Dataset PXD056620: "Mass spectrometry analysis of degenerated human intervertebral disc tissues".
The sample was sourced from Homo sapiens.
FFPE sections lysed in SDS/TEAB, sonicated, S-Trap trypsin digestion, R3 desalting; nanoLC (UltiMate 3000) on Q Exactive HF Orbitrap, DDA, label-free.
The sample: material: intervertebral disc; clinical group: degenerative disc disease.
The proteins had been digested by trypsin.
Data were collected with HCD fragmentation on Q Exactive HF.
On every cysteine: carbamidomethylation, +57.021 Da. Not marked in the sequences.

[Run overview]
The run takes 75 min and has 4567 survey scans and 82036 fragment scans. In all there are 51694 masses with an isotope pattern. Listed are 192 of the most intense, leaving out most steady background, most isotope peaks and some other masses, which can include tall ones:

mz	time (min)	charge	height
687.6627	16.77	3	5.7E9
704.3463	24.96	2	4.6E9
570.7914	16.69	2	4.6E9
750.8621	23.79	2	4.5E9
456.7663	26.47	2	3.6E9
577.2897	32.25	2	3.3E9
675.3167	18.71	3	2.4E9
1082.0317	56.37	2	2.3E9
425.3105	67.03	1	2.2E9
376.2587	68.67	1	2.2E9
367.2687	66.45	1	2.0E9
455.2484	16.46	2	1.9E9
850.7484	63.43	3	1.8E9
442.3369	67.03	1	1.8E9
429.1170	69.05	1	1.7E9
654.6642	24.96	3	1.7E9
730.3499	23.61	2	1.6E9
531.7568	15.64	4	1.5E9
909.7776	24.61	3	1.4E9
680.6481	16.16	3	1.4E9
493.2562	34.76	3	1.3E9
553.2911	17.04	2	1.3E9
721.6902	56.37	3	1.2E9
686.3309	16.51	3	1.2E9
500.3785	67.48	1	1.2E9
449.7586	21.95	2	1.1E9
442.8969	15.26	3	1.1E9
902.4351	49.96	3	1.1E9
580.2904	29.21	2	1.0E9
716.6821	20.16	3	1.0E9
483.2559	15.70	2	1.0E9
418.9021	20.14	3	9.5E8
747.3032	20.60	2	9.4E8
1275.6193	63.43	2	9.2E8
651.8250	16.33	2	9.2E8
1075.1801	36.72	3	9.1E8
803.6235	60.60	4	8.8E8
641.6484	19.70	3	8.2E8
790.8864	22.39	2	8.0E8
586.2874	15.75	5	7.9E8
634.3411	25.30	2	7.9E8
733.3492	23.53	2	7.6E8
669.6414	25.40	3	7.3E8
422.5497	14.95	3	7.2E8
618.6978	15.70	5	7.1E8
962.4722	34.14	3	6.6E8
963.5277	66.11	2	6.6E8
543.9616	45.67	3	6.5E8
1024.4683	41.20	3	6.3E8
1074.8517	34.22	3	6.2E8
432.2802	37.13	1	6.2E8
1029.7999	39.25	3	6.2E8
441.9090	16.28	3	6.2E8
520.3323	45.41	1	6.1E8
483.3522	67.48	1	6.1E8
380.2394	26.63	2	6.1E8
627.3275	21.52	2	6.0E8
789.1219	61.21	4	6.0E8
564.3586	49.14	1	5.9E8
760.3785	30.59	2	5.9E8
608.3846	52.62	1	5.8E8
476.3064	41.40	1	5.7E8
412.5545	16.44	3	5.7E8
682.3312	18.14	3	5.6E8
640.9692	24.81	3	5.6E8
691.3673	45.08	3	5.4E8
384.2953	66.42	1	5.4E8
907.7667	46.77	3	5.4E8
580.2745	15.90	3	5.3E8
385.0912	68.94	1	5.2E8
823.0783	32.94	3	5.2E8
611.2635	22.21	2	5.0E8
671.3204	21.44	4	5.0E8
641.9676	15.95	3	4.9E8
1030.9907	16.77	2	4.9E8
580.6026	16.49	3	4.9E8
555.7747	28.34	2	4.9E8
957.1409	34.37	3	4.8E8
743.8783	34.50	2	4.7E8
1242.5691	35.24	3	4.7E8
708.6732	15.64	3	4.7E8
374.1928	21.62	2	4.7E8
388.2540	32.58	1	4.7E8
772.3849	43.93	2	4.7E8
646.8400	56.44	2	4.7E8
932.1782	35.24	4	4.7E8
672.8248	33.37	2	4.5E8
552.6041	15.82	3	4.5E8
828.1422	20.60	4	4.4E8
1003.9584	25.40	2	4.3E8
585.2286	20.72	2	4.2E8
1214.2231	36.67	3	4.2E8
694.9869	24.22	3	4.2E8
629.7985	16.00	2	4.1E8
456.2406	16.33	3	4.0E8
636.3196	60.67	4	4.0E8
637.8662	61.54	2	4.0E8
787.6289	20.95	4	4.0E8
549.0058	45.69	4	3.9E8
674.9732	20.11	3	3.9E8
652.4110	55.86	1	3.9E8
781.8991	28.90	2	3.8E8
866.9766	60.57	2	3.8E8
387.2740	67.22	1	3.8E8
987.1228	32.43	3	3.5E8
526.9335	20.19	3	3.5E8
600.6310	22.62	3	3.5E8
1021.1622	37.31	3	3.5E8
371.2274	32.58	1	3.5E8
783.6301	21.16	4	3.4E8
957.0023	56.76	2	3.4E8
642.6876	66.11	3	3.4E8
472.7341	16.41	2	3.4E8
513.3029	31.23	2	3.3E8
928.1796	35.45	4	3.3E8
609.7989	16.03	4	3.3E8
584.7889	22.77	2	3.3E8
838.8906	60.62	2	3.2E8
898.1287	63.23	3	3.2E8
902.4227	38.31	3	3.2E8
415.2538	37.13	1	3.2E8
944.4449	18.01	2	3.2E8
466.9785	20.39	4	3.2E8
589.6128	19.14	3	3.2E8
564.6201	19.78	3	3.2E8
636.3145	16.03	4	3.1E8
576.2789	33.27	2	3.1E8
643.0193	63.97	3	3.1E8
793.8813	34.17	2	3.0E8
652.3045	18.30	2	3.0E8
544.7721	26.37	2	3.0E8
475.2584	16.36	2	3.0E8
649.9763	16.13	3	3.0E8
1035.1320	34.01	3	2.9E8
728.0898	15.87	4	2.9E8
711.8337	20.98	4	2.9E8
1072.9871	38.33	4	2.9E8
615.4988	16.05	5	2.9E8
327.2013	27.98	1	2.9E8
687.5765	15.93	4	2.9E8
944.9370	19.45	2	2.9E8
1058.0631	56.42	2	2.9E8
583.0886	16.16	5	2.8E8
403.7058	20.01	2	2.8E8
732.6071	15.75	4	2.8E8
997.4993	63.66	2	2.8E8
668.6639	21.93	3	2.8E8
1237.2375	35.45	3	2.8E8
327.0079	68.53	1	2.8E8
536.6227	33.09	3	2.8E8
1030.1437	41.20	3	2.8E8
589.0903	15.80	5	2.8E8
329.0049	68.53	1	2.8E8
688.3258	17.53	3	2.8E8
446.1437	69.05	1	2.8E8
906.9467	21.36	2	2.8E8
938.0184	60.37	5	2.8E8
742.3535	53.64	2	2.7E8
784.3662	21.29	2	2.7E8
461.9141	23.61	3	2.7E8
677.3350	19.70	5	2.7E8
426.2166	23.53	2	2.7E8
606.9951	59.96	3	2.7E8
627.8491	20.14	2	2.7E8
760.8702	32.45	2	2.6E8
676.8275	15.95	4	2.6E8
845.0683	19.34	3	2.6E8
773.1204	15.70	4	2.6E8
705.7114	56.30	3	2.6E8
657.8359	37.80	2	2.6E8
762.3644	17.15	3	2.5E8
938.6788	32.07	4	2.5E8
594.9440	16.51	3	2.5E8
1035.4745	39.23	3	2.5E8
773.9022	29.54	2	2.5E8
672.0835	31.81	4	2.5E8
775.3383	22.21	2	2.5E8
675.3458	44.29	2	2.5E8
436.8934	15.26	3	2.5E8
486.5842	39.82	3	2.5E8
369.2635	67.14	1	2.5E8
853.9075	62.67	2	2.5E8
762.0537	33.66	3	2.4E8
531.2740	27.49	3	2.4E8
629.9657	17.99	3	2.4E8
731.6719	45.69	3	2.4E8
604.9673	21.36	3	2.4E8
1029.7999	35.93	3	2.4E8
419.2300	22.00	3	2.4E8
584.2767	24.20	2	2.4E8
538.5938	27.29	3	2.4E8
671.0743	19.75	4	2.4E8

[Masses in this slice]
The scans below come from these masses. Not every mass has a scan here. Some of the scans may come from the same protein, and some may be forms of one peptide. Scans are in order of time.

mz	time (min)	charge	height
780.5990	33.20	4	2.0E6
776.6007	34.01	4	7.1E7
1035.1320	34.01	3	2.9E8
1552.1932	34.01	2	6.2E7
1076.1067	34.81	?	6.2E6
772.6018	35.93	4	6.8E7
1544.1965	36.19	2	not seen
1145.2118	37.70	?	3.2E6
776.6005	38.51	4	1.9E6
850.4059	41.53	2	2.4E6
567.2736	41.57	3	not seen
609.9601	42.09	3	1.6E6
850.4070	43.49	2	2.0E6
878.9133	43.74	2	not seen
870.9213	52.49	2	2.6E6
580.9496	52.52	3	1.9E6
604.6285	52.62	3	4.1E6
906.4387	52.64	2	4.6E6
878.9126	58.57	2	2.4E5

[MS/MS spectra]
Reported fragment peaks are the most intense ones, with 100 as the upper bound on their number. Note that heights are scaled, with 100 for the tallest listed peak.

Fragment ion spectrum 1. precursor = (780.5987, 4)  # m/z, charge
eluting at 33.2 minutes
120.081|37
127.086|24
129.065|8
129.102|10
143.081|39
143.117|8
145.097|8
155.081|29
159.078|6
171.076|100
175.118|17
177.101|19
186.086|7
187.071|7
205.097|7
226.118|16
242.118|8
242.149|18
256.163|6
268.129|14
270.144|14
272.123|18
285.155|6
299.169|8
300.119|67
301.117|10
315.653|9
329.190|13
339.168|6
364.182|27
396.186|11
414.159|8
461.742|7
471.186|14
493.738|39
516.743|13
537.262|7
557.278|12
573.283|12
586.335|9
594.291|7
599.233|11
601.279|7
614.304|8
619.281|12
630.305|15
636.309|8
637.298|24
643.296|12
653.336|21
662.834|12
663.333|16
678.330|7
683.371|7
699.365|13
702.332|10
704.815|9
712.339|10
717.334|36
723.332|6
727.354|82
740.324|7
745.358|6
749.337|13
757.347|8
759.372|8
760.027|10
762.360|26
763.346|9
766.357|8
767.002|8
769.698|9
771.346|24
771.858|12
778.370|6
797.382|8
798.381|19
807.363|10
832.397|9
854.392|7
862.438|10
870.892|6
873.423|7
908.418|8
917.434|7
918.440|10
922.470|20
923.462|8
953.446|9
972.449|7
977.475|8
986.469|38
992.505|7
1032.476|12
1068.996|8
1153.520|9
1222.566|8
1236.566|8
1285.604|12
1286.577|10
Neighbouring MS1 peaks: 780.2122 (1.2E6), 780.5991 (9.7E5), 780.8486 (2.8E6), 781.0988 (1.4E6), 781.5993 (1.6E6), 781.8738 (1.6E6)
Fragment annotation:
175.12  y1
329.19  y3
573.28  y5
630.31  y6
315.65  y6 2+
717.33  y7
873.42  y9
986.47  y10
493.74  y10 2+
1285.60  y13
643.30  y13 2+
171.08  b2
637.30  b8
807.36  b10
1032.48  b12
1236.57  b14
653.34  y7-CH4SO
798.38  y8-H2O
922.47  y10-CH4SO
461.74  y10-CH4SO 2+
619.28  b8-H2O
143.08  a2
226.12  int(GPA)
268.13  int(P[Oxidation]GP)
270.14  int(P[Oxidation]GV)
300.12  int(P[Oxidation]GE)
339.17  int(P[Oxidation]GPA)
396.19  int(P[Oxidation]GPQ)
414.16  int(NP[Oxidation]GE)
599.23  int(P[Oxidation]GEP[Oxidation]GE)
120.08  immonium F
Peptide candidates:
1) GP[Oxidation]P[Oxidation]GPAGAP[Oxidation]GPQGFQGNP[Oxidation]GEP[Oxidation]GEP[Oxidation]GVSGPM[Oxidation]GPR (35%)
Protein: Collagen alpha-1(II) chain (COL2A1, P02458), if the peptide is right

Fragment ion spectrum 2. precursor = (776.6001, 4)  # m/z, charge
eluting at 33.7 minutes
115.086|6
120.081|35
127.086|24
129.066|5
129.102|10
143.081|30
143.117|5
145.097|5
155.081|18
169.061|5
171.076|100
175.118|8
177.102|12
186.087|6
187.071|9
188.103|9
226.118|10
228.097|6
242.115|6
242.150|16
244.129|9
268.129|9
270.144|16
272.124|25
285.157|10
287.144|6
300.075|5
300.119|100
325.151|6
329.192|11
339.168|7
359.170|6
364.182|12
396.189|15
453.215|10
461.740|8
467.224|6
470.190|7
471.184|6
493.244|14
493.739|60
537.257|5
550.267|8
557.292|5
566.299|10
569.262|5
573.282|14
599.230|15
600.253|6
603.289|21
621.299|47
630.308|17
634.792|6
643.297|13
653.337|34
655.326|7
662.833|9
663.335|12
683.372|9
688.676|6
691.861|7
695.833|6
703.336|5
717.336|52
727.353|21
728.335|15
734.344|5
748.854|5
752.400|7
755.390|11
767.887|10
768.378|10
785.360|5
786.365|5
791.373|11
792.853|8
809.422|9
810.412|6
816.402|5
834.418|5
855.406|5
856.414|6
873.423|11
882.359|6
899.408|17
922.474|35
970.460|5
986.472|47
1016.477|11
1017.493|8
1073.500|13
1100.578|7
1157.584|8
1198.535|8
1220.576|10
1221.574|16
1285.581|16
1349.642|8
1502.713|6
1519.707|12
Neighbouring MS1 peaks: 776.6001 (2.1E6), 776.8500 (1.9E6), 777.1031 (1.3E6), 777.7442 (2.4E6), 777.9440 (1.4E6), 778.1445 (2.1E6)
Fragment annotation:
175.12  y1
329.19  y3
573.28  y5
287.14  y5 2+
630.31  y6
717.34  y7
359.17  y7 2+
816.40  y8
873.42  y9
986.47  y10
493.74  y10 2+
1285.58  y13
643.30  y13 2+
792.85  y16 2+
155.08  b2
268.13  b3
325.15  b4
493.24  b6
550.27  b7
621.30  b8
734.34  b9
791.37  b10
1016.48  b12
1073.50  b13
1220.58  b14
1519.71  b17
855.41  y9-H2O
603.29  b8-H2O
127.09  a2
226.12  int(GPA)
242.12  int(GAP[Oxidation])
244.13  int(GVS)
270.14  int(P[Oxidation]GV)
300.12  int(P[Oxidation]GE)
339.17  int(P[Oxidation]GPA)
396.19  int(P[Oxidation]GPQ)
467.22  int(P[Oxidation]GPAGA)
470.19  int(P[Oxidation]GEP[Oxidation]G)
599.23  int(P[Oxidation]GEP[Oxidation]GE)
120.08  immonium F
Peptide candidates:
1) GPP[Oxidation]GPAGAP[Oxidation]GPQGFQGNP[Oxidation]GEP[Oxidation]GEP[Oxidation]GVSGP[Oxidation]MGPR (65%)
2) GP[Oxidation]PGPAGAP[Oxidation]GPQGFQGNP[Oxidation]GEP[Oxidation]GEP[Oxidation]GVSGPM[Oxidation]GPR (5%)
Protein: Collagen alpha-1(II) chain (COL2A1, P02458), if the peptide is right

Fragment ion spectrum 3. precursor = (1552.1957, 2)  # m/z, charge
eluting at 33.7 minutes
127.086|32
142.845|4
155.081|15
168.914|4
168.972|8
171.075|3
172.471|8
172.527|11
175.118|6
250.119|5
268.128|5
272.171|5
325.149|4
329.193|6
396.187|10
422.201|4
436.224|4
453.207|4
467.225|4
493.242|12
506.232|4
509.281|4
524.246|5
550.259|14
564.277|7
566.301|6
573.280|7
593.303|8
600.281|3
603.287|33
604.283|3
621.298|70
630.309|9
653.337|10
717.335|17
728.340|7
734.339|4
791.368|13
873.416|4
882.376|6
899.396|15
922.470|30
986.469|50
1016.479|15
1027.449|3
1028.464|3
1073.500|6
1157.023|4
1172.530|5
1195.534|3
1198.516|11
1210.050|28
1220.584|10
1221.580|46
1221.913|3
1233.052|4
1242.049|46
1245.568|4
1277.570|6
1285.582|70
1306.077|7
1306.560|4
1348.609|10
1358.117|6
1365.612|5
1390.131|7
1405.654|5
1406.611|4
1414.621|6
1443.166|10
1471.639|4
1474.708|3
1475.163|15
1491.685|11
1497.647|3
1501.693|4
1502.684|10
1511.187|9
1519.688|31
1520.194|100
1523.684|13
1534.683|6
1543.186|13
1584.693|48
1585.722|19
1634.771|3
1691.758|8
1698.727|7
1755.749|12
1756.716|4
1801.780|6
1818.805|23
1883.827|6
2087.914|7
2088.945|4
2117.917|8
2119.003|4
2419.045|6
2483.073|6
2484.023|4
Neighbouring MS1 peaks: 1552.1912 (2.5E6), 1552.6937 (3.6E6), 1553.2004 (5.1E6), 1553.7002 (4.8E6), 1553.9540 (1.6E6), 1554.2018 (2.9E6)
Fragment annotation:
175.12  y1
272.17  y2
329.19  y3
573.28  y5
630.31  y6
717.34  y7
873.42  y9
986.47  y10
1172.53  y12
1285.58  y13
1414.62  y14
1471.64  y15
1584.69  y16
1698.73  y17
1755.75  y18
1883.83  y19
2087.91  y21
1157.02  y23 2+
2483.07  y25
1242.05  y25 2+
1277.57  y26 2+
1306.08  y27 2+
1390.13  y29 2+
1475.16  y31 2+
1523.68  y32 2+
155.08  b2
268.13  b3
325.15  b4
422.20  b5
493.24  b6
550.26  b7
621.30  b8
734.34  b9
791.37  b10
1016.48  b12
1073.50  b13
1220.58  b14
1348.61  b15
1405.65  b16
1519.69  b17
1818.81  b20
2117.92  b23
509.28  y5-CH4SO
566.30  y6-CH4SO
653.34  y7-CH4SO
922.47  y10-CH4SO
1221.58  y13-CH4SO
1691.76  y18-CH4SO
1210.05  y25-CH4SO 2+
1233.05  y25-H2O 2+
1245.57  y26-CH4SO 2+
1358.12  y29-CH4SO 2+
250.12  b3-H2O
603.29  b8-H2O
1501.69  b17-H2O
1502.68  b17-NH3
1801.78  b20-NH3
127.09  a2
593.30  a8
1491.69  a17
1520.19  precursor-CH4SO 2+
1543.19  precursor-H2O 2+
171.08  int(P[Oxidation]G)
396.19  int(P[Oxidation]GPQ)
453.21  int(P[Oxidation]GPQG)
467.23  int(P[Oxidation]GPAGA)
600.28  int(P[Oxidation]GPQGF)
Peptide candidates:
1) GPP[Oxidation]GPAGAP[Oxidation]GPQGFQGNP[Oxidation]GEP[Oxidation]GEP[Oxidation]GVSGPM[Oxidation]GPR (45%)
2) GPP[Oxidation]GPAGAP[Oxidation]GPQGFQGNP[Oxidation]GEP[Oxidation]GEP[Oxidation]GVSGP[Oxidation]MGPR (30%)
Protein: Collagen alpha-1(II) chain (COL2A1, P02458), if the peptide is right

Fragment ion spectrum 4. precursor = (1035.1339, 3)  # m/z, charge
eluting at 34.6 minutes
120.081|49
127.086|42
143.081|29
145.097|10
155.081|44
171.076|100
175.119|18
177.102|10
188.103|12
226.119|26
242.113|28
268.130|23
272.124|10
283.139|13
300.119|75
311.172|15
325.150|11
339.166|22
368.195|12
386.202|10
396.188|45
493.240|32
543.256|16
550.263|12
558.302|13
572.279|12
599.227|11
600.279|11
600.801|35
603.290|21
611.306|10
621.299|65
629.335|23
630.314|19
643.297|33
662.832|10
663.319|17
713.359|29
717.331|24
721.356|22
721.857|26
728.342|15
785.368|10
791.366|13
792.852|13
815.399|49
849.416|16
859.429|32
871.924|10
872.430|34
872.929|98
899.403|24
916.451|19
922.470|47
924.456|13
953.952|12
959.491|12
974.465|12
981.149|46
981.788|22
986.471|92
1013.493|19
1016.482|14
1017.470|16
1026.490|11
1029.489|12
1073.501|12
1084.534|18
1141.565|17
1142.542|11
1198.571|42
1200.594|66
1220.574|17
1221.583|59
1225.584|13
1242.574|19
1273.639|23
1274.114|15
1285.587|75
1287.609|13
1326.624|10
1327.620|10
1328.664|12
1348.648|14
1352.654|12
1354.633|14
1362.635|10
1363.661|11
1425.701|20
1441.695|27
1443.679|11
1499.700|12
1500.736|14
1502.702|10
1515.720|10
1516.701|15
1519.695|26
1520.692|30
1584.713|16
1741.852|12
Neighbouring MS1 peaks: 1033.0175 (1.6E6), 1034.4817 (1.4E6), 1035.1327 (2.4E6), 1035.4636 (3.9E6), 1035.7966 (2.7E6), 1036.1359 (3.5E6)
Fragment annotation:
175.12  y1
717.33  y7
986.47  y10
1285.59  y13
643.30  y13 2+
1584.71  y16
792.85  y16 2+
155.08  b2
268.13  b3
325.15  b4
493.24  b6
550.26  b7
621.30  b8
791.37  b10
1016.48  b12
1073.50  b13
1220.57  b14
1348.65  b15
1519.70  b17
922.47  y10-CH4SO
1221.58  y13-CH4SO
1520.69  y16-CH4SO
603.29  b8-H2O
127.09  a2
226.12  int(GPA)
242.11  int(GAP[Oxidation])
283.14  int(GPQ)
300.12  int(P[Oxidation]GE)
339.17  int(P[Oxidation]GPA)
396.19  int(P[Oxidation]GPQ)
599.23  int(P[Oxidation]GEP[Oxidation]GE)
600.28  int(P[Oxidation]GPQGF)
120.08  immonium F
Peptide candidates:
1) GPP[Oxidation]GPAGAP[Oxidation]GPQGFQGNP[Oxidation]GEP[Oxidation]GEP[Oxidation]GVSGPM[Oxidation]GPR (65%)
Protein: Collagen alpha-1(II) chain (COL2A1, P02458), if the peptide is right

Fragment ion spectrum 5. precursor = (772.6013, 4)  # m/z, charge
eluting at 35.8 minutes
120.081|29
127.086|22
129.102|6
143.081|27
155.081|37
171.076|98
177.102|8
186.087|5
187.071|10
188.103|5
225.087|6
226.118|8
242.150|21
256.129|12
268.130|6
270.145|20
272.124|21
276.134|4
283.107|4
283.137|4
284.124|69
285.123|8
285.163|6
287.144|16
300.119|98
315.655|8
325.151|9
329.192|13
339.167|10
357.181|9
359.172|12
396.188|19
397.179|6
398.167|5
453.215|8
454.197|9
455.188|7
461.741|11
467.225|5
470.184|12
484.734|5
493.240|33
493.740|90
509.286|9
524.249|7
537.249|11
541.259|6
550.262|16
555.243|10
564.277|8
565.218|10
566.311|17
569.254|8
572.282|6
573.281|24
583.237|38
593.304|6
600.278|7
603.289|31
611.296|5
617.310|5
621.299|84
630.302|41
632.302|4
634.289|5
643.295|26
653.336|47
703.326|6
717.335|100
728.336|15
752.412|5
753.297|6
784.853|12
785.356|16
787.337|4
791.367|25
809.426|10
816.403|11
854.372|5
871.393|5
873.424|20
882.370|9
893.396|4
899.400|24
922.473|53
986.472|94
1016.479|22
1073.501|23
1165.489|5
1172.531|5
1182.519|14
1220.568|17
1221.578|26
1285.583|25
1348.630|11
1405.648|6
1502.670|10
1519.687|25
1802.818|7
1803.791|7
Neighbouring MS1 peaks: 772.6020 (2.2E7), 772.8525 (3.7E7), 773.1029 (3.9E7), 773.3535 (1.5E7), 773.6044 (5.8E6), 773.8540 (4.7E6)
Fragment annotation:
329.19  y3
573.28  y5
287.14  y5 2+
630.30  y6
315.66  y6 2+
717.34  y7
359.17  y7 2+
816.40  y8
873.42  y9
986.47  y10
493.74  y10 2+
1172.53  y12
1285.58  y13
643.30  y13 2+
784.85  y16 2+
155.08  b2
268.13  b3
325.15  b4
493.24  b6
550.26  b7
621.30  b8
791.37  b10
1016.48  b12
1073.50  b13
1220.57  b14
1348.63  b15
1405.65  b16
1519.69  b17
1802.82  b20
509.29  y5-CH4SO
653.34  y7-CH4SO
809.43  y9-CH4SO
922.47  y10-CH4SO
461.74  y10-CH4SO 2+
484.73  y10-H2O 2+
1221.58  y13-CH4SO
611.30  y13-CH4SO 2+
634.29  y13-H2O 2+
603.29  b8-H2O
1502.67  b17-NH3
127.09  a2
593.30  a8
143.08  int(P[Oxidation]G-CO)
171.08  int(P[Oxidation]G)
186.09  int(QG)
187.07  int(GE)
226.12  int(PQ)
270.15  int(P[Oxidation]GV)
276.13  int(FQ)
283.14  int(GPQ)
284.12  int(PGE)
300.12  int(GEP[Oxidation])
339.17  int(P[Oxidation]GPA)
396.19  int(P[Oxidation]GPQ)
398.17  int(NPGE)
467.23  int(P[Oxidation]GPAGA)
470.18  int(P[Oxidation]GEP[Oxidation]G)
569.25  int(P[Oxidation]GEP[Oxidation]GV)
583.24  int(PGEP[Oxidation]GE)
600.28  int(P[Oxidation]GPQGF)
120.08  immonium F
785.36  y16 2+ iso1
Peptide candidates:
1) GPP[Oxidation]GPAGAP[Oxidation]GPQGFQGNPGEP[Oxidation]GEP[Oxidation]GVSGPM[Oxidation]GPR (65%)
Protein: Collagen alpha-1(II) chain (COL2A1, P02458), if the peptide is right

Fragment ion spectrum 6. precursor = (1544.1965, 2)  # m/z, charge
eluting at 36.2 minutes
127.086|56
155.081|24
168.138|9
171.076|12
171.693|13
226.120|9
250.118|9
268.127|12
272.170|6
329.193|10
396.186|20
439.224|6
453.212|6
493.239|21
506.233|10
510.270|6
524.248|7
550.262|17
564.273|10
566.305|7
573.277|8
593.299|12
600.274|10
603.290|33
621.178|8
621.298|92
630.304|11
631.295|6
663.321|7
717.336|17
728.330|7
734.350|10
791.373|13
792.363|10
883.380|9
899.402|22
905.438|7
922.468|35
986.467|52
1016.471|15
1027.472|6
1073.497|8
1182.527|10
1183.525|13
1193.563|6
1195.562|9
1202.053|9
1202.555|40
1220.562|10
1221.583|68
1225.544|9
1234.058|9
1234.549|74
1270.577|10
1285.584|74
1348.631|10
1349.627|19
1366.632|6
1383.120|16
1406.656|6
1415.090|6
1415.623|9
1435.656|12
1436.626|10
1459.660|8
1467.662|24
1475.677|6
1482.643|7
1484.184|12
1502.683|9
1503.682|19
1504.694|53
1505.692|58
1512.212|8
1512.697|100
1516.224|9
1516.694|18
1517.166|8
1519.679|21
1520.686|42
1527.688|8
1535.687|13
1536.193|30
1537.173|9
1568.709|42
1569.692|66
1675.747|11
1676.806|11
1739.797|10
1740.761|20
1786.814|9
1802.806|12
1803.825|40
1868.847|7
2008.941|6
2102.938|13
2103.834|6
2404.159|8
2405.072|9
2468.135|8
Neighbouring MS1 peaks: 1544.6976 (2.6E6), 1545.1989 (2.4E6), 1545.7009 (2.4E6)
Fragment annotation:
272.17  y2
329.19  y3
573.28  y5
630.30  y6
717.34  y7
986.47  y10
1285.58  y13
1568.71  y16
1739.80  y18
1234.06  y25 2+
155.08  b2
268.13  b3
493.24  b6
550.26  b7
621.30  b8
734.35  b9
791.37  b10
1016.47  b12
1073.50  b13
1220.56  b14
1348.63  b15
1519.68  b17
1802.81  b20
566.31  y6-CH4SO
922.47  y10-CH4SO
1221.58  y13-CH4SO
1504.69  y16-CH4SO
1803.83  y19-CH4SO
1027.47  y21-H2O 2+
1202.05  y25-CH4SO 2+
1225.54  y25-NH3 2+
250.12  b3-H2O
603.29  b8-H2O
1202.56  b14-H2O
1502.68  b17-NH3
127.09  a2
593.30  a8
1535.69  precursor-NH3 2+
226.12  int(GPA)
396.19  int(P[Oxidation]GPQ)
453.21  int(P[Oxidation]GPQG)
600.27  int(P[Oxidation]GPQGF)
1505.69  y16-CH4SO iso1
1536.19  precursor-NH3 2+ iso1
Peptide candidates:
1) GPP[Oxidation]GPAGAP[Oxidation]GPQGFQGNPGEP[Oxidation]GEP[Oxidation]GVSGPM[Oxidation]GPR (35%)
2) GPP[Oxidation]GPAGAP[Oxidation]GPQGFQGNPGEP[Oxidation]GEP[Oxidation]GVSGP[Oxidation]MGPR (35%)
Protein: Collagen alpha-1(II) chain (COL2A1, P02458), if the peptide is right

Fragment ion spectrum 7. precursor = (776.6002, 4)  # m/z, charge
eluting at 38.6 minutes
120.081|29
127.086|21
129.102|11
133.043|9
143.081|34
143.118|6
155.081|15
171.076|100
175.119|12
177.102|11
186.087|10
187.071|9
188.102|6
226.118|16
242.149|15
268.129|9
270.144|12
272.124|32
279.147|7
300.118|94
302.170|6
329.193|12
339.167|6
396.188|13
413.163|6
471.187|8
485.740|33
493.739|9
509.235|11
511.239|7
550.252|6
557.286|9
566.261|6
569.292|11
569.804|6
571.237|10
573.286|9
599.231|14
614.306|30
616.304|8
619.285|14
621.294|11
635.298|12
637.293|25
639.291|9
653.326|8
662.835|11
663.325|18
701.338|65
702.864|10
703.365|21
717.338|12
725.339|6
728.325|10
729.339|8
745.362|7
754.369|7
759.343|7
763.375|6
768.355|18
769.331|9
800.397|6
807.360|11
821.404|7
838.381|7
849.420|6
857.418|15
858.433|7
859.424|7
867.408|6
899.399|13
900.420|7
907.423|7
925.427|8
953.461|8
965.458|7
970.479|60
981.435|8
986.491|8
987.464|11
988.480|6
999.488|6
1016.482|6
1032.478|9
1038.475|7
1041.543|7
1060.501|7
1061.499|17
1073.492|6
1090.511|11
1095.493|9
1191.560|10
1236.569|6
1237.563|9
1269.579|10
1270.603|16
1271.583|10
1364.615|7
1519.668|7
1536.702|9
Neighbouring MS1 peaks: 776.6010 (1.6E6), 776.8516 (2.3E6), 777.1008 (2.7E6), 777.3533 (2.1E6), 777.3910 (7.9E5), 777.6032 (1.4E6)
Fragment annotation:
175.12  y1
329.19  y3
557.29  y5
279.15  y5 2+
614.31  y6
701.34  y7
970.48  y10
485.74  y10 2+
1269.58  y13
635.30  y13 2+
728.33  y15 2+
171.08  b2
509.24  b6
566.26  b7
637.29  b8
807.36  b10
1032.48  b12
1236.57  b14
1364.62  b15
619.29  b8-H2O
143.08  a2
127.09  int(GP-CO)
155.08  int(GP)
186.09  int(QG)
187.07  int(GE)
226.12  int(PQ)
268.13  int(P[Oxidation]GP)
270.14  int(P[Oxidation]GV)
300.12  int(P[Oxidation]GE)
339.17  int(P[Oxidation]GPA)
396.19  int(P[Oxidation]GPQ)
413.16  int(P[Oxidation]GEP[Oxidation])
599.23  int(P[Oxidation]GEP[Oxidation]GE)
120.08  immonium F
1237.56  b14 iso1
Peptide candidates:
1) GP[Oxidation]P[Oxidation]GPAGAP[Oxidation]GPQGFQGNP[Oxidation]GEP[Oxidation]GEP[Oxidation]GVSGPMGPR (65%)
2) GPP[Oxidation]GP[Oxidation]AGAPGP[Oxidation]QGFQGNP[Oxidation]GEP[Oxidation]GEP[Oxidation]GVSGPMGPR (5%)
Protein: Collagen alpha-1(II) chain (COL2A1, P02458), if the peptide is right

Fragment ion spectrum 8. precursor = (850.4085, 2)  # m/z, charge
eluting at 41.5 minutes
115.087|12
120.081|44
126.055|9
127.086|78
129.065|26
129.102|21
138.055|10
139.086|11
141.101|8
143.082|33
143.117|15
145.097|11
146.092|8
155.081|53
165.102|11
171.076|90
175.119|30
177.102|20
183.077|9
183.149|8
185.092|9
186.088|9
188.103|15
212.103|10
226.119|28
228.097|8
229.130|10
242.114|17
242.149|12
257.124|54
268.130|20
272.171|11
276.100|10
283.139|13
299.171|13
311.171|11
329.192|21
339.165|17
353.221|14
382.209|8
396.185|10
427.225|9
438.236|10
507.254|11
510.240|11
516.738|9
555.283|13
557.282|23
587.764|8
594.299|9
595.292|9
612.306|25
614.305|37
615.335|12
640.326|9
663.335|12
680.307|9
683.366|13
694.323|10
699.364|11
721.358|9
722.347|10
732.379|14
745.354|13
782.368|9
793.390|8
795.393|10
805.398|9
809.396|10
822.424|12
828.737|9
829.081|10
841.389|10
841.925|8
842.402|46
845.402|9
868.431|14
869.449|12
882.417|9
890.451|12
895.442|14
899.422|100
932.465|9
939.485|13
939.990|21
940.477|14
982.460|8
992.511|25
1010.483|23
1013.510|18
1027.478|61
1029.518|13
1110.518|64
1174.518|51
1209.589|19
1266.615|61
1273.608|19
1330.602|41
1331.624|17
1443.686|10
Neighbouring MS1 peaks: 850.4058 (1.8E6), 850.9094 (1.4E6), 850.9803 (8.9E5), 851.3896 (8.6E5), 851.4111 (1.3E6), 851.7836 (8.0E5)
Fragment annotation:
175.12  y1
272.17  y2
329.19  y3
557.28  y5
614.31  y6
745.35  y7
842.40  y8
899.42  y9
1027.48  y10
1174.52  y11
587.76  y11 2+
1330.60  y13
1443.69  y14
722.35  y14 2+
129.07  b2
257.12  b3
427.23  b5
1110.52  y11-CH4SO
1209.59  y12-CH4SO
229.13  a3
283.14  int(QGP)
299.17  int(QLG)
Peptide candidates:
1) GAQLGVM[Oxidation]QGPMGPMGPR (99%)
Protein: Collagen alpha-1(II) chain (COL2A1, P02458)

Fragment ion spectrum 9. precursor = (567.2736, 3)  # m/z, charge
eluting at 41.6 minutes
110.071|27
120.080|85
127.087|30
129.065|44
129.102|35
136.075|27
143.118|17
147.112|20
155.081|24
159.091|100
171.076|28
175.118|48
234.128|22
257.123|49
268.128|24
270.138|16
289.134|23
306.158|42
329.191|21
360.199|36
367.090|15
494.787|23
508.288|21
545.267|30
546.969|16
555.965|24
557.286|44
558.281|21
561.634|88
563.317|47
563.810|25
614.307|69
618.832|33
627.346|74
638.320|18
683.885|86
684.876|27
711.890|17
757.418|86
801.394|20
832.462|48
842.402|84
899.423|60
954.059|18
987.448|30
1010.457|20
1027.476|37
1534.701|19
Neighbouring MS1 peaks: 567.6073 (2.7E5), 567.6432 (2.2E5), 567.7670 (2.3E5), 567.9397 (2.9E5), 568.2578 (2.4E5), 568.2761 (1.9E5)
The same neutral mass as scan 8, in a different charge state and at about the same time. The peaks in common include that scan's b3, y1, y3, y5, y6, y8, y9 and y10.
Fragment annotation:
175.12  y1
329.19  y3
557.29  y5
614.31  y6
842.40  y8
899.42  y9
1027.48  y10
129.07  b2
257.12  b3
801.39  b8
1010.46  y10-NH3
508.29  b6-H2O
Peptide candidates:
1) GAQLGVM[Oxidation]QGPMGPMGPR (99%)
Protein: Collagen alpha-1(II) chain (COL2A1, P02458)

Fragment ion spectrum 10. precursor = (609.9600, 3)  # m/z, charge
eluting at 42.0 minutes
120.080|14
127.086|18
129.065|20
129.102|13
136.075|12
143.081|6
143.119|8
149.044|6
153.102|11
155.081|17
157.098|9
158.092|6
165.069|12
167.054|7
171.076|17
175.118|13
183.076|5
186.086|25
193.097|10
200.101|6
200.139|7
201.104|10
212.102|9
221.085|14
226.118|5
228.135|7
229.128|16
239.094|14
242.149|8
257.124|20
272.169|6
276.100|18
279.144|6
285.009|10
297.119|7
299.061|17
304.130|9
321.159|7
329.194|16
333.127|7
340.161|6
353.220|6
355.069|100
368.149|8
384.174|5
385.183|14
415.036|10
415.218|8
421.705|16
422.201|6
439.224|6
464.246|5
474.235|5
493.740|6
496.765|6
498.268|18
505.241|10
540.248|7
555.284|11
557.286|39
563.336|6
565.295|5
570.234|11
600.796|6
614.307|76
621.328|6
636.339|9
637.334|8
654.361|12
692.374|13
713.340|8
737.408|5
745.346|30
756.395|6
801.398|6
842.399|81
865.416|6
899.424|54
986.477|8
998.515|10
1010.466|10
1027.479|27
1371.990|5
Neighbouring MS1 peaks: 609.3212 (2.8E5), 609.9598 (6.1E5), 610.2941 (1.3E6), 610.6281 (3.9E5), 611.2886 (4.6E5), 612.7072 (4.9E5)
Against scan 8, this peptide measures about 128.06 Da heavier. Recurring here: scan 8's y2, y3, y5, y6, y7, y8, y9 and y10. Moved by the same mass: scan 8's b2 to 257.12 (b4 here), b3 to 385.18 (b5 here), b5 to 555.28 (b7 here).
Fragment annotation:
175.12  y1
272.17  y2
329.19  y3
557.29  y5
279.14  y5 2+
614.31  y6
745.35  y7
842.40  y8
421.71  y8 2+
899.42  y9
1027.48  y10
129.07  b2
186.09  b3
257.12  b4
385.18  b5
498.27  b6
555.28  b7
654.36  b8
801.40  b9
986.48  b11
1010.47  y10-NH3
368.15  b5-NH3
636.34  b8-H2O
637.33  b8-NH3
158.09  a3
229.13  a4
127.09  int(GP-CO)
129.10  int(GV-CO)
155.08  int(GP)
157.10  int(GV)
200.10  int(AQ)
242.15  int(QL)
276.10  int(M[Oxidation]Q)
304.13  int(GVM[Oxidation])
Peptide candidates:
1) AGGAQLGVM[Oxidation]QGPMGPMGPR (99%)
Protein: Collagen alpha-1(II) chain (COL2A1, P02458)

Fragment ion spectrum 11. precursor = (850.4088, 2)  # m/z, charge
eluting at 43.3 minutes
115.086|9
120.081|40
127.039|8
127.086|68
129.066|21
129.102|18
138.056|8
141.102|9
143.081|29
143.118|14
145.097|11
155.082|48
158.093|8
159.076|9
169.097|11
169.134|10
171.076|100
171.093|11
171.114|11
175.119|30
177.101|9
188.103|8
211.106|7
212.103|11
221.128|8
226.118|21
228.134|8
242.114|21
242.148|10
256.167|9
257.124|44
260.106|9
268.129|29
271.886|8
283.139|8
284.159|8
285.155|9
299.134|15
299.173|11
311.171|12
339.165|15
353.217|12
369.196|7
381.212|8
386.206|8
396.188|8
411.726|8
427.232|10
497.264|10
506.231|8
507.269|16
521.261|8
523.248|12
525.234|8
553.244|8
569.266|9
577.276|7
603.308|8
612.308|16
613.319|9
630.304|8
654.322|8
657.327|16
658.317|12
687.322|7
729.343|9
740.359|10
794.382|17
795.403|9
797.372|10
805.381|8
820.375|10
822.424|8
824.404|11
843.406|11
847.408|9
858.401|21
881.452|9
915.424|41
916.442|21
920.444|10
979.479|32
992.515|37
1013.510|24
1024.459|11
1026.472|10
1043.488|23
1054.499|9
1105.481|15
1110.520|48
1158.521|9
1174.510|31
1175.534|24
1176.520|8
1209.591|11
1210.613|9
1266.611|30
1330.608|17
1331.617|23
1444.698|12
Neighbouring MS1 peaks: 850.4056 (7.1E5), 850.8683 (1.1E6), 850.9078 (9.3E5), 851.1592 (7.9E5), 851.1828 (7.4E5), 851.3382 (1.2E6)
Fragment annotation:
175.12  y1
630.30  y6
858.40  y8
915.42  y9
1043.49  y10
1174.51  y11
1330.61  y13
129.07  b2
257.12  b3
427.23  b5
657.33  b7
158.09  y1-NH3
979.48  y10-CH4SO
1209.59  y12-CH4SO
1266.61  y13-CH4SO
824.40  b9-H2O
1110.52  b12-NH3
283.14  int(QGP)
299.17  int(QLG)
1331.62  y13 iso1
Peptide candidates:
1) GAQLGVMQGPMGPM[Oxidation]GPR (50%)
2) GAQLGVMQGPMGP[Oxidation]MGPR (25%)
3) GAQLGVMQGPMGPMGP[Oxidation]R (25%)
Protein: Collagen alpha-1(II) chain (COL2A1, P02458)

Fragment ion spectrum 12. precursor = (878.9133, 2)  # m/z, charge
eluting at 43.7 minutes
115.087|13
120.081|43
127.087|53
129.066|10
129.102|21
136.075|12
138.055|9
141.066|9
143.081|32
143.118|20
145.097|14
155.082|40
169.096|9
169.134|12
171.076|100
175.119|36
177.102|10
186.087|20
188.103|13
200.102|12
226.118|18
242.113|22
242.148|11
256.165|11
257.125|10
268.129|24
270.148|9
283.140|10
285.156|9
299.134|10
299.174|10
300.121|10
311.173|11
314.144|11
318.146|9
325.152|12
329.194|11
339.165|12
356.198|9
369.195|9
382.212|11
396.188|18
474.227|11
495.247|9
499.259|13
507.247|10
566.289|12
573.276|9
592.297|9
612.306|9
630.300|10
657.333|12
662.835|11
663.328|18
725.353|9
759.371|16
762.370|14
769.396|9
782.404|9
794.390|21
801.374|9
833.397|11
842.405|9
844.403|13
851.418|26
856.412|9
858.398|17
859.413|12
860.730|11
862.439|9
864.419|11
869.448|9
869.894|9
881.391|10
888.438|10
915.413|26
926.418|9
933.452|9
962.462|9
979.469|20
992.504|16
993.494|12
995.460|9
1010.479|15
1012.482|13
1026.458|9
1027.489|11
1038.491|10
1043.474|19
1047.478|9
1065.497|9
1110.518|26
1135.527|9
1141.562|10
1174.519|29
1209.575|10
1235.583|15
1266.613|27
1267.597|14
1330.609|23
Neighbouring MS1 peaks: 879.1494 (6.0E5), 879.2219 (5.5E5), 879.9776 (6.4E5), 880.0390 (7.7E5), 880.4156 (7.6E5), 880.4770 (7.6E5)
Compared with scan 8, the neutral mass is about 57.01 Da heavier. The peaks in common include that scan's y1, y3, y11 and y13.
Fragment annotation:
175.12  y1
329.19  y3
573.28  y5
630.30  y6
858.40  y8
915.41  y9
1043.47  y10
1174.52  y11
1330.61  y13
186.09  b3
314.14  b4
842.41  b9
851.42  y9-CH4SO
1026.46  y10-NH3
1266.61  y13-CH4SO
566.29  b7-NH3
979.47  b11-NH3
1110.52  b12-NH3
Peptide candidates:
1) GGAQLGVMQGPMGPM[Oxidation]GPR (50%)
2) GGAQLGVMQGPMGP[Oxidation]MGPR (35%)
Protein: Collagen alpha-1(II) chain (COL2A1, P02458)

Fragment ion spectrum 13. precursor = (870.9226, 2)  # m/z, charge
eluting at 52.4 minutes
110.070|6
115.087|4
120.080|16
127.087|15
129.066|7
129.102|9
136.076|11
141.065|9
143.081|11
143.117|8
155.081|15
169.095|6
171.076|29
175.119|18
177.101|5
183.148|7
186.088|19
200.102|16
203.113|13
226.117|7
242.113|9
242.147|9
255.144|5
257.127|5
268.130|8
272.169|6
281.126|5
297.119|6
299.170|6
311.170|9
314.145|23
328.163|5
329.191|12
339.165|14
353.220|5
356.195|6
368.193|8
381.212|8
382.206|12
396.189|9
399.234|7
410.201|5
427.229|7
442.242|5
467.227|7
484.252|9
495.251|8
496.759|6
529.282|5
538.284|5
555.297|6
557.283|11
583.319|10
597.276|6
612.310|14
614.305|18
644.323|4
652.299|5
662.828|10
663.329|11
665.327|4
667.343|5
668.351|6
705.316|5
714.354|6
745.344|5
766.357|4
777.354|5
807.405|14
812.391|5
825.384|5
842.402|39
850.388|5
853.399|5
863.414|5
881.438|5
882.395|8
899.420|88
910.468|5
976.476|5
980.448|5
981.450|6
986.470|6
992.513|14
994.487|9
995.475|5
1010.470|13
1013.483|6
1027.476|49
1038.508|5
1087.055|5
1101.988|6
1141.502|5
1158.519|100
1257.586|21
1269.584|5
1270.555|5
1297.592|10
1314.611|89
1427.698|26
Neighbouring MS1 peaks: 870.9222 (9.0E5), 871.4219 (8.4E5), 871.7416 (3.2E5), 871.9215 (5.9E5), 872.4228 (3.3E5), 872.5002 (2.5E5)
Against scan 8, this peptide measures about 41.03 Da heavier. Shared peaks include that scan's y1, y2, y3, y5, y6, y7, y9 and y10.
Fragment annotation:
175.12  y1
272.17  y2
329.19  y3
557.28  y5
614.31  y6
745.34  y7
899.42  y9
1027.48  y10
1158.52  y11
1257.59  y12
1314.61  y13
1427.70  y14
186.09  b3
314.15  b4
427.23  b5
484.25  b6
583.32  b7
714.35  b8
842.40  b9
255.14  y2-NH3
597.28  y6-NH3
882.40  y9-NH3
1141.50  y11-NH3
1297.59  y13-NH3
297.12  b4-NH3
410.20  b5-NH3
467.23  b6-NH3
825.38  b9-NH3
881.44  b10-H2O
399.23  a5
127.09  int(GP-CO)
129.07  int(GA)
155.08  int(GP)
200.10  int(AQ)
242.15  int(QL)
299.17  int(QLG)
Peptide candidates:
1) GGAQLGVMQGPMGPMGPR (99%)
Protein: Collagen alpha-1(II) chain (COL2A1, P02458)

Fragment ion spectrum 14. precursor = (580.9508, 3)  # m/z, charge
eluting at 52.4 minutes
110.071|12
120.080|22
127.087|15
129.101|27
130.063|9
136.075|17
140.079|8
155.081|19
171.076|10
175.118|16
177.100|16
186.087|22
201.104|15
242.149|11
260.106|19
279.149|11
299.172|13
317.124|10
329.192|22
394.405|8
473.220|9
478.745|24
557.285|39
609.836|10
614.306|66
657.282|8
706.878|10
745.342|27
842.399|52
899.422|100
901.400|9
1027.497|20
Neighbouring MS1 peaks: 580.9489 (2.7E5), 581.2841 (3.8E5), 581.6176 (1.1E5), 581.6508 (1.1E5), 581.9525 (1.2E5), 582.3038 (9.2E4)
Same neutral mass as scan 13, at another charge and at about the same time. Shared peaks include that scan's b3, y1, y3, y5, y6, y7 and y9.
Fragment annotation:
175.12  y1
329.19  y3
557.29  y5
279.15  y5 2+
614.31  y6
745.34  y7
842.40  y8
899.42  y9
186.09  b3
127.09  int(GP-CO)
155.08  int(GP)
242.15  int(QL)
260.11  int(MQ)
299.17  int(QLG)
317.12  int(MQG)
Peptide candidates:
1) GGAQLGVMQGPMGPMGPR (99%)
Protein: Collagen alpha-1(II) chain (COL2A1, P02458)

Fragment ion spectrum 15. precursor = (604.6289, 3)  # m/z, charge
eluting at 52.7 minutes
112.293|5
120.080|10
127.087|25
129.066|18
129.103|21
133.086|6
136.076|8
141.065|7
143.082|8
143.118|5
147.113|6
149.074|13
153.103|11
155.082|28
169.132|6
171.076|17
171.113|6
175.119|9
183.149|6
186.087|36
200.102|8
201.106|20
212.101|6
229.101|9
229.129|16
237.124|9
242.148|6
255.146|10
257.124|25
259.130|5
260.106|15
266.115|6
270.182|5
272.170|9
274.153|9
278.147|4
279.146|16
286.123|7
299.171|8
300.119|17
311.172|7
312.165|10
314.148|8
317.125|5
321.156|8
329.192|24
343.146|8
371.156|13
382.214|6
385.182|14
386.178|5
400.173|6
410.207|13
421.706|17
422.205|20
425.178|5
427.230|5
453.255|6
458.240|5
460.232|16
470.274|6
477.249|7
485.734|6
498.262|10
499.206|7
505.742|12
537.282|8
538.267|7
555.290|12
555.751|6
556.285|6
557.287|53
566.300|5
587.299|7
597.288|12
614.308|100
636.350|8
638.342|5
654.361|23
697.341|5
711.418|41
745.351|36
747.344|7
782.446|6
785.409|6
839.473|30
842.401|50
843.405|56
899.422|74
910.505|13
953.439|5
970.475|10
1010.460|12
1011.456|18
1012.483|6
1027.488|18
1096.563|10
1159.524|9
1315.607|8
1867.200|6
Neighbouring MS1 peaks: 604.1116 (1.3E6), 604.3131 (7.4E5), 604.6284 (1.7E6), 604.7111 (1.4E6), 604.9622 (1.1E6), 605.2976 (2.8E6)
Against scan 10, this peptide measures about 15.99 Da lighter. Shared peaks include scan 10's y5, y5 2+, y6, y7, y8, y8 2+, y9 and y10. Moved by the same mass: scan 10's b9 to 785.41, b11 to 970.48.
Fragment annotation:
175.12  y1
272.17  y2
329.19  y3
460.23  y4
557.29  y5
279.15  y5 2+
614.31  y6
745.35  y7
842.40  y8
421.71  y8 2+
899.42  y9
1027.49  y10
129.07  b2
186.09  b3
257.12  b4
385.18  b5
498.26  b6
555.29  b7
654.36  b8
785.41  b9
970.48  b11
255.15  y2-NH3
312.17  y3-NH3
597.29  y6-NH3
1010.46  y10-NH3
537.28  b7-H2O
538.27  b7-NH3
636.35  b8-H2O
953.44  b11-NH3
229.13  a4
470.27  a6
127.09  int(GP-CO)
143.12  int(LG-CO)
155.08  int(GP)
171.11  int(LG)
200.10  int(AQ)
201.11  int(PM-CO)
229.10  int(PM)
242.15  int(QL)
260.11  int(MQ)
270.18  int(LGV)
286.12  int(GPM)
299.17  int(QLG)
314.15  int(GGAQ)
317.13  int(MQG)
343.15  int(GPMG)
Peptide candidates:
1) AGGAQLGVMQGPMGPMGPR (99%)
Protein: Collagen alpha-1(II) chain (COL2A1, P02458)

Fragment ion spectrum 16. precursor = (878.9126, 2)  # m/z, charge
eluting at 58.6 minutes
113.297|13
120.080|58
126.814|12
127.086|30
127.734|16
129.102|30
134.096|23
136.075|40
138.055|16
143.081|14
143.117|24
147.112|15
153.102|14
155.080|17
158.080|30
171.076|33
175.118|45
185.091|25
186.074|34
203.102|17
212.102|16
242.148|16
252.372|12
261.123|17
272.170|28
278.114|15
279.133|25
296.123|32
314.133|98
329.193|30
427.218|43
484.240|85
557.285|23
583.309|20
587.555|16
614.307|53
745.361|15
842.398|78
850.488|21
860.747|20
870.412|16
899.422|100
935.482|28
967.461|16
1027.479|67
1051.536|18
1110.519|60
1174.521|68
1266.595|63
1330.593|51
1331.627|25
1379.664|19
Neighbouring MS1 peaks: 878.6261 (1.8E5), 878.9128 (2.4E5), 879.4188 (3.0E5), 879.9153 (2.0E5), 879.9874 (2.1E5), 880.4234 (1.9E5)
Against scan 13, the neutral mass is about 15.98 Da heavier. Recurring here: that scan's y1, y2, y3, y5, y6, y9 and y10. Shifted by that mass: scan 13's y11 to 1174.52, y13 to 1330.59.
Fragment annotation:
175.12  y1
272.17  y2
329.19  y3
557.29  y5
614.31  y6
842.40  y8
899.42  y9
1027.48  y10
1174.52  y11
1330.59  y13
1110.52  y11-CH4SO
870.41  precursor-NH3 2+
Peptide candidates:
1) GGAQLGVM[Oxidation]QGPMGPMGPR (90%)
Protein: Collagen alpha-1(II) chain (COL2A1, P02458)

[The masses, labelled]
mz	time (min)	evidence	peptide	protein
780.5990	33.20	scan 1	GP[Oxidation]P[Oxidation]GPAGAP[Oxidation]GPQGFQGNP[Oxidation]GEP[Oxidation]GEP[Oxidation]GVSGPM[Oxidation]GPR (only a guess)	COL2A1, if the peptide is right
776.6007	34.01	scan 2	GPP[Oxidation]GPAGAP[Oxidation]GPQGFQGNP[Oxidation]GEP[Oxidation]GEP[Oxidation]GVSGP[Oxidation]MGPR (uncertain)	COL2A1, if the peptide is right
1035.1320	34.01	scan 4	GPP[Oxidation]GPAGAP[Oxidation]GPQGFQGNP[Oxidation]GEP[Oxidation]GEP[Oxidation]GVSGPM[Oxidation]GPR (uncertain)	COL2A1, if the peptide is right
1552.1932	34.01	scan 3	GPP[Oxidation]GPAGAP[Oxidation]GPQGFQGNP[Oxidation]GEP[Oxidation]GEP[Oxidation]GVSGPM[Oxidation]GPR (only a guess)	COL2A1, if the peptide is right
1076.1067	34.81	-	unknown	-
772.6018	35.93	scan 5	GPP[Oxidation]GPAGAP[Oxidation]GPQGFQGNPGEP[Oxidation]GEP[Oxidation]GVSGPM[Oxidation]GPR (uncertain)	COL2A1, if the peptide is right
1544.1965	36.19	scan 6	GPP[Oxidation]GPAGAP[Oxidation]GPQGFQGNPGEP[Oxidation]GEP[Oxidation]GVSGPM[Oxidation]GPR (only a guess)	COL2A1, if the peptide is right
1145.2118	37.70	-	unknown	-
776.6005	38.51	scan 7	GP[Oxidation]P[Oxidation]GPAGAP[Oxidation]GPQGFQGNP[Oxidation]GEP[Oxidation]GEP[Oxidation]GVSGPMGPR (uncertain)	COL2A1, if the peptide is right
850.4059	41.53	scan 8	GAQLGVM[Oxidation]QGPMGPMGPR	COL2A1
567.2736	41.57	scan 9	GAQLGVM[Oxidation]QGPMGPMGPR	COL2A1
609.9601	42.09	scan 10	AGGAQLGVM[Oxidation]QGPMGPMGPR	COL2A1
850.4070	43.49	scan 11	GAQLGVMQGPMGPM[Oxidation]GPR (site uncertain)	COL2A1
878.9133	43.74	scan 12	GGAQLGVMQGPMGPM[Oxidation]GPR (site uncertain)	COL2A1
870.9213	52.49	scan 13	GGAQLGVMQGPMGPMGPR	COL2A1
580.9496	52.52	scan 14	GGAQLGVMQGPMGPMGPR	COL2A1
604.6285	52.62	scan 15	AGGAQLGVMQGPMGPMGPR	COL2A1
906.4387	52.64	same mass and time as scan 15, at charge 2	AGGAQLGVMQGPMGPMGPR	COL2A1
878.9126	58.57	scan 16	GGAQLGVM[Oxidation]QGPMGPMGPR	COL2A1

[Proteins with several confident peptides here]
- Scans 8, 9, 10, 11, 12, 13, 14, 15 and 16: 3 peptides of Collagen alpha-1(II) chain (COL2A1, P02458). These scans cover residues 191-209 of its 1487 residues. Scans 1, 2, 3, 4, 5, 6 and 7 may belong here too.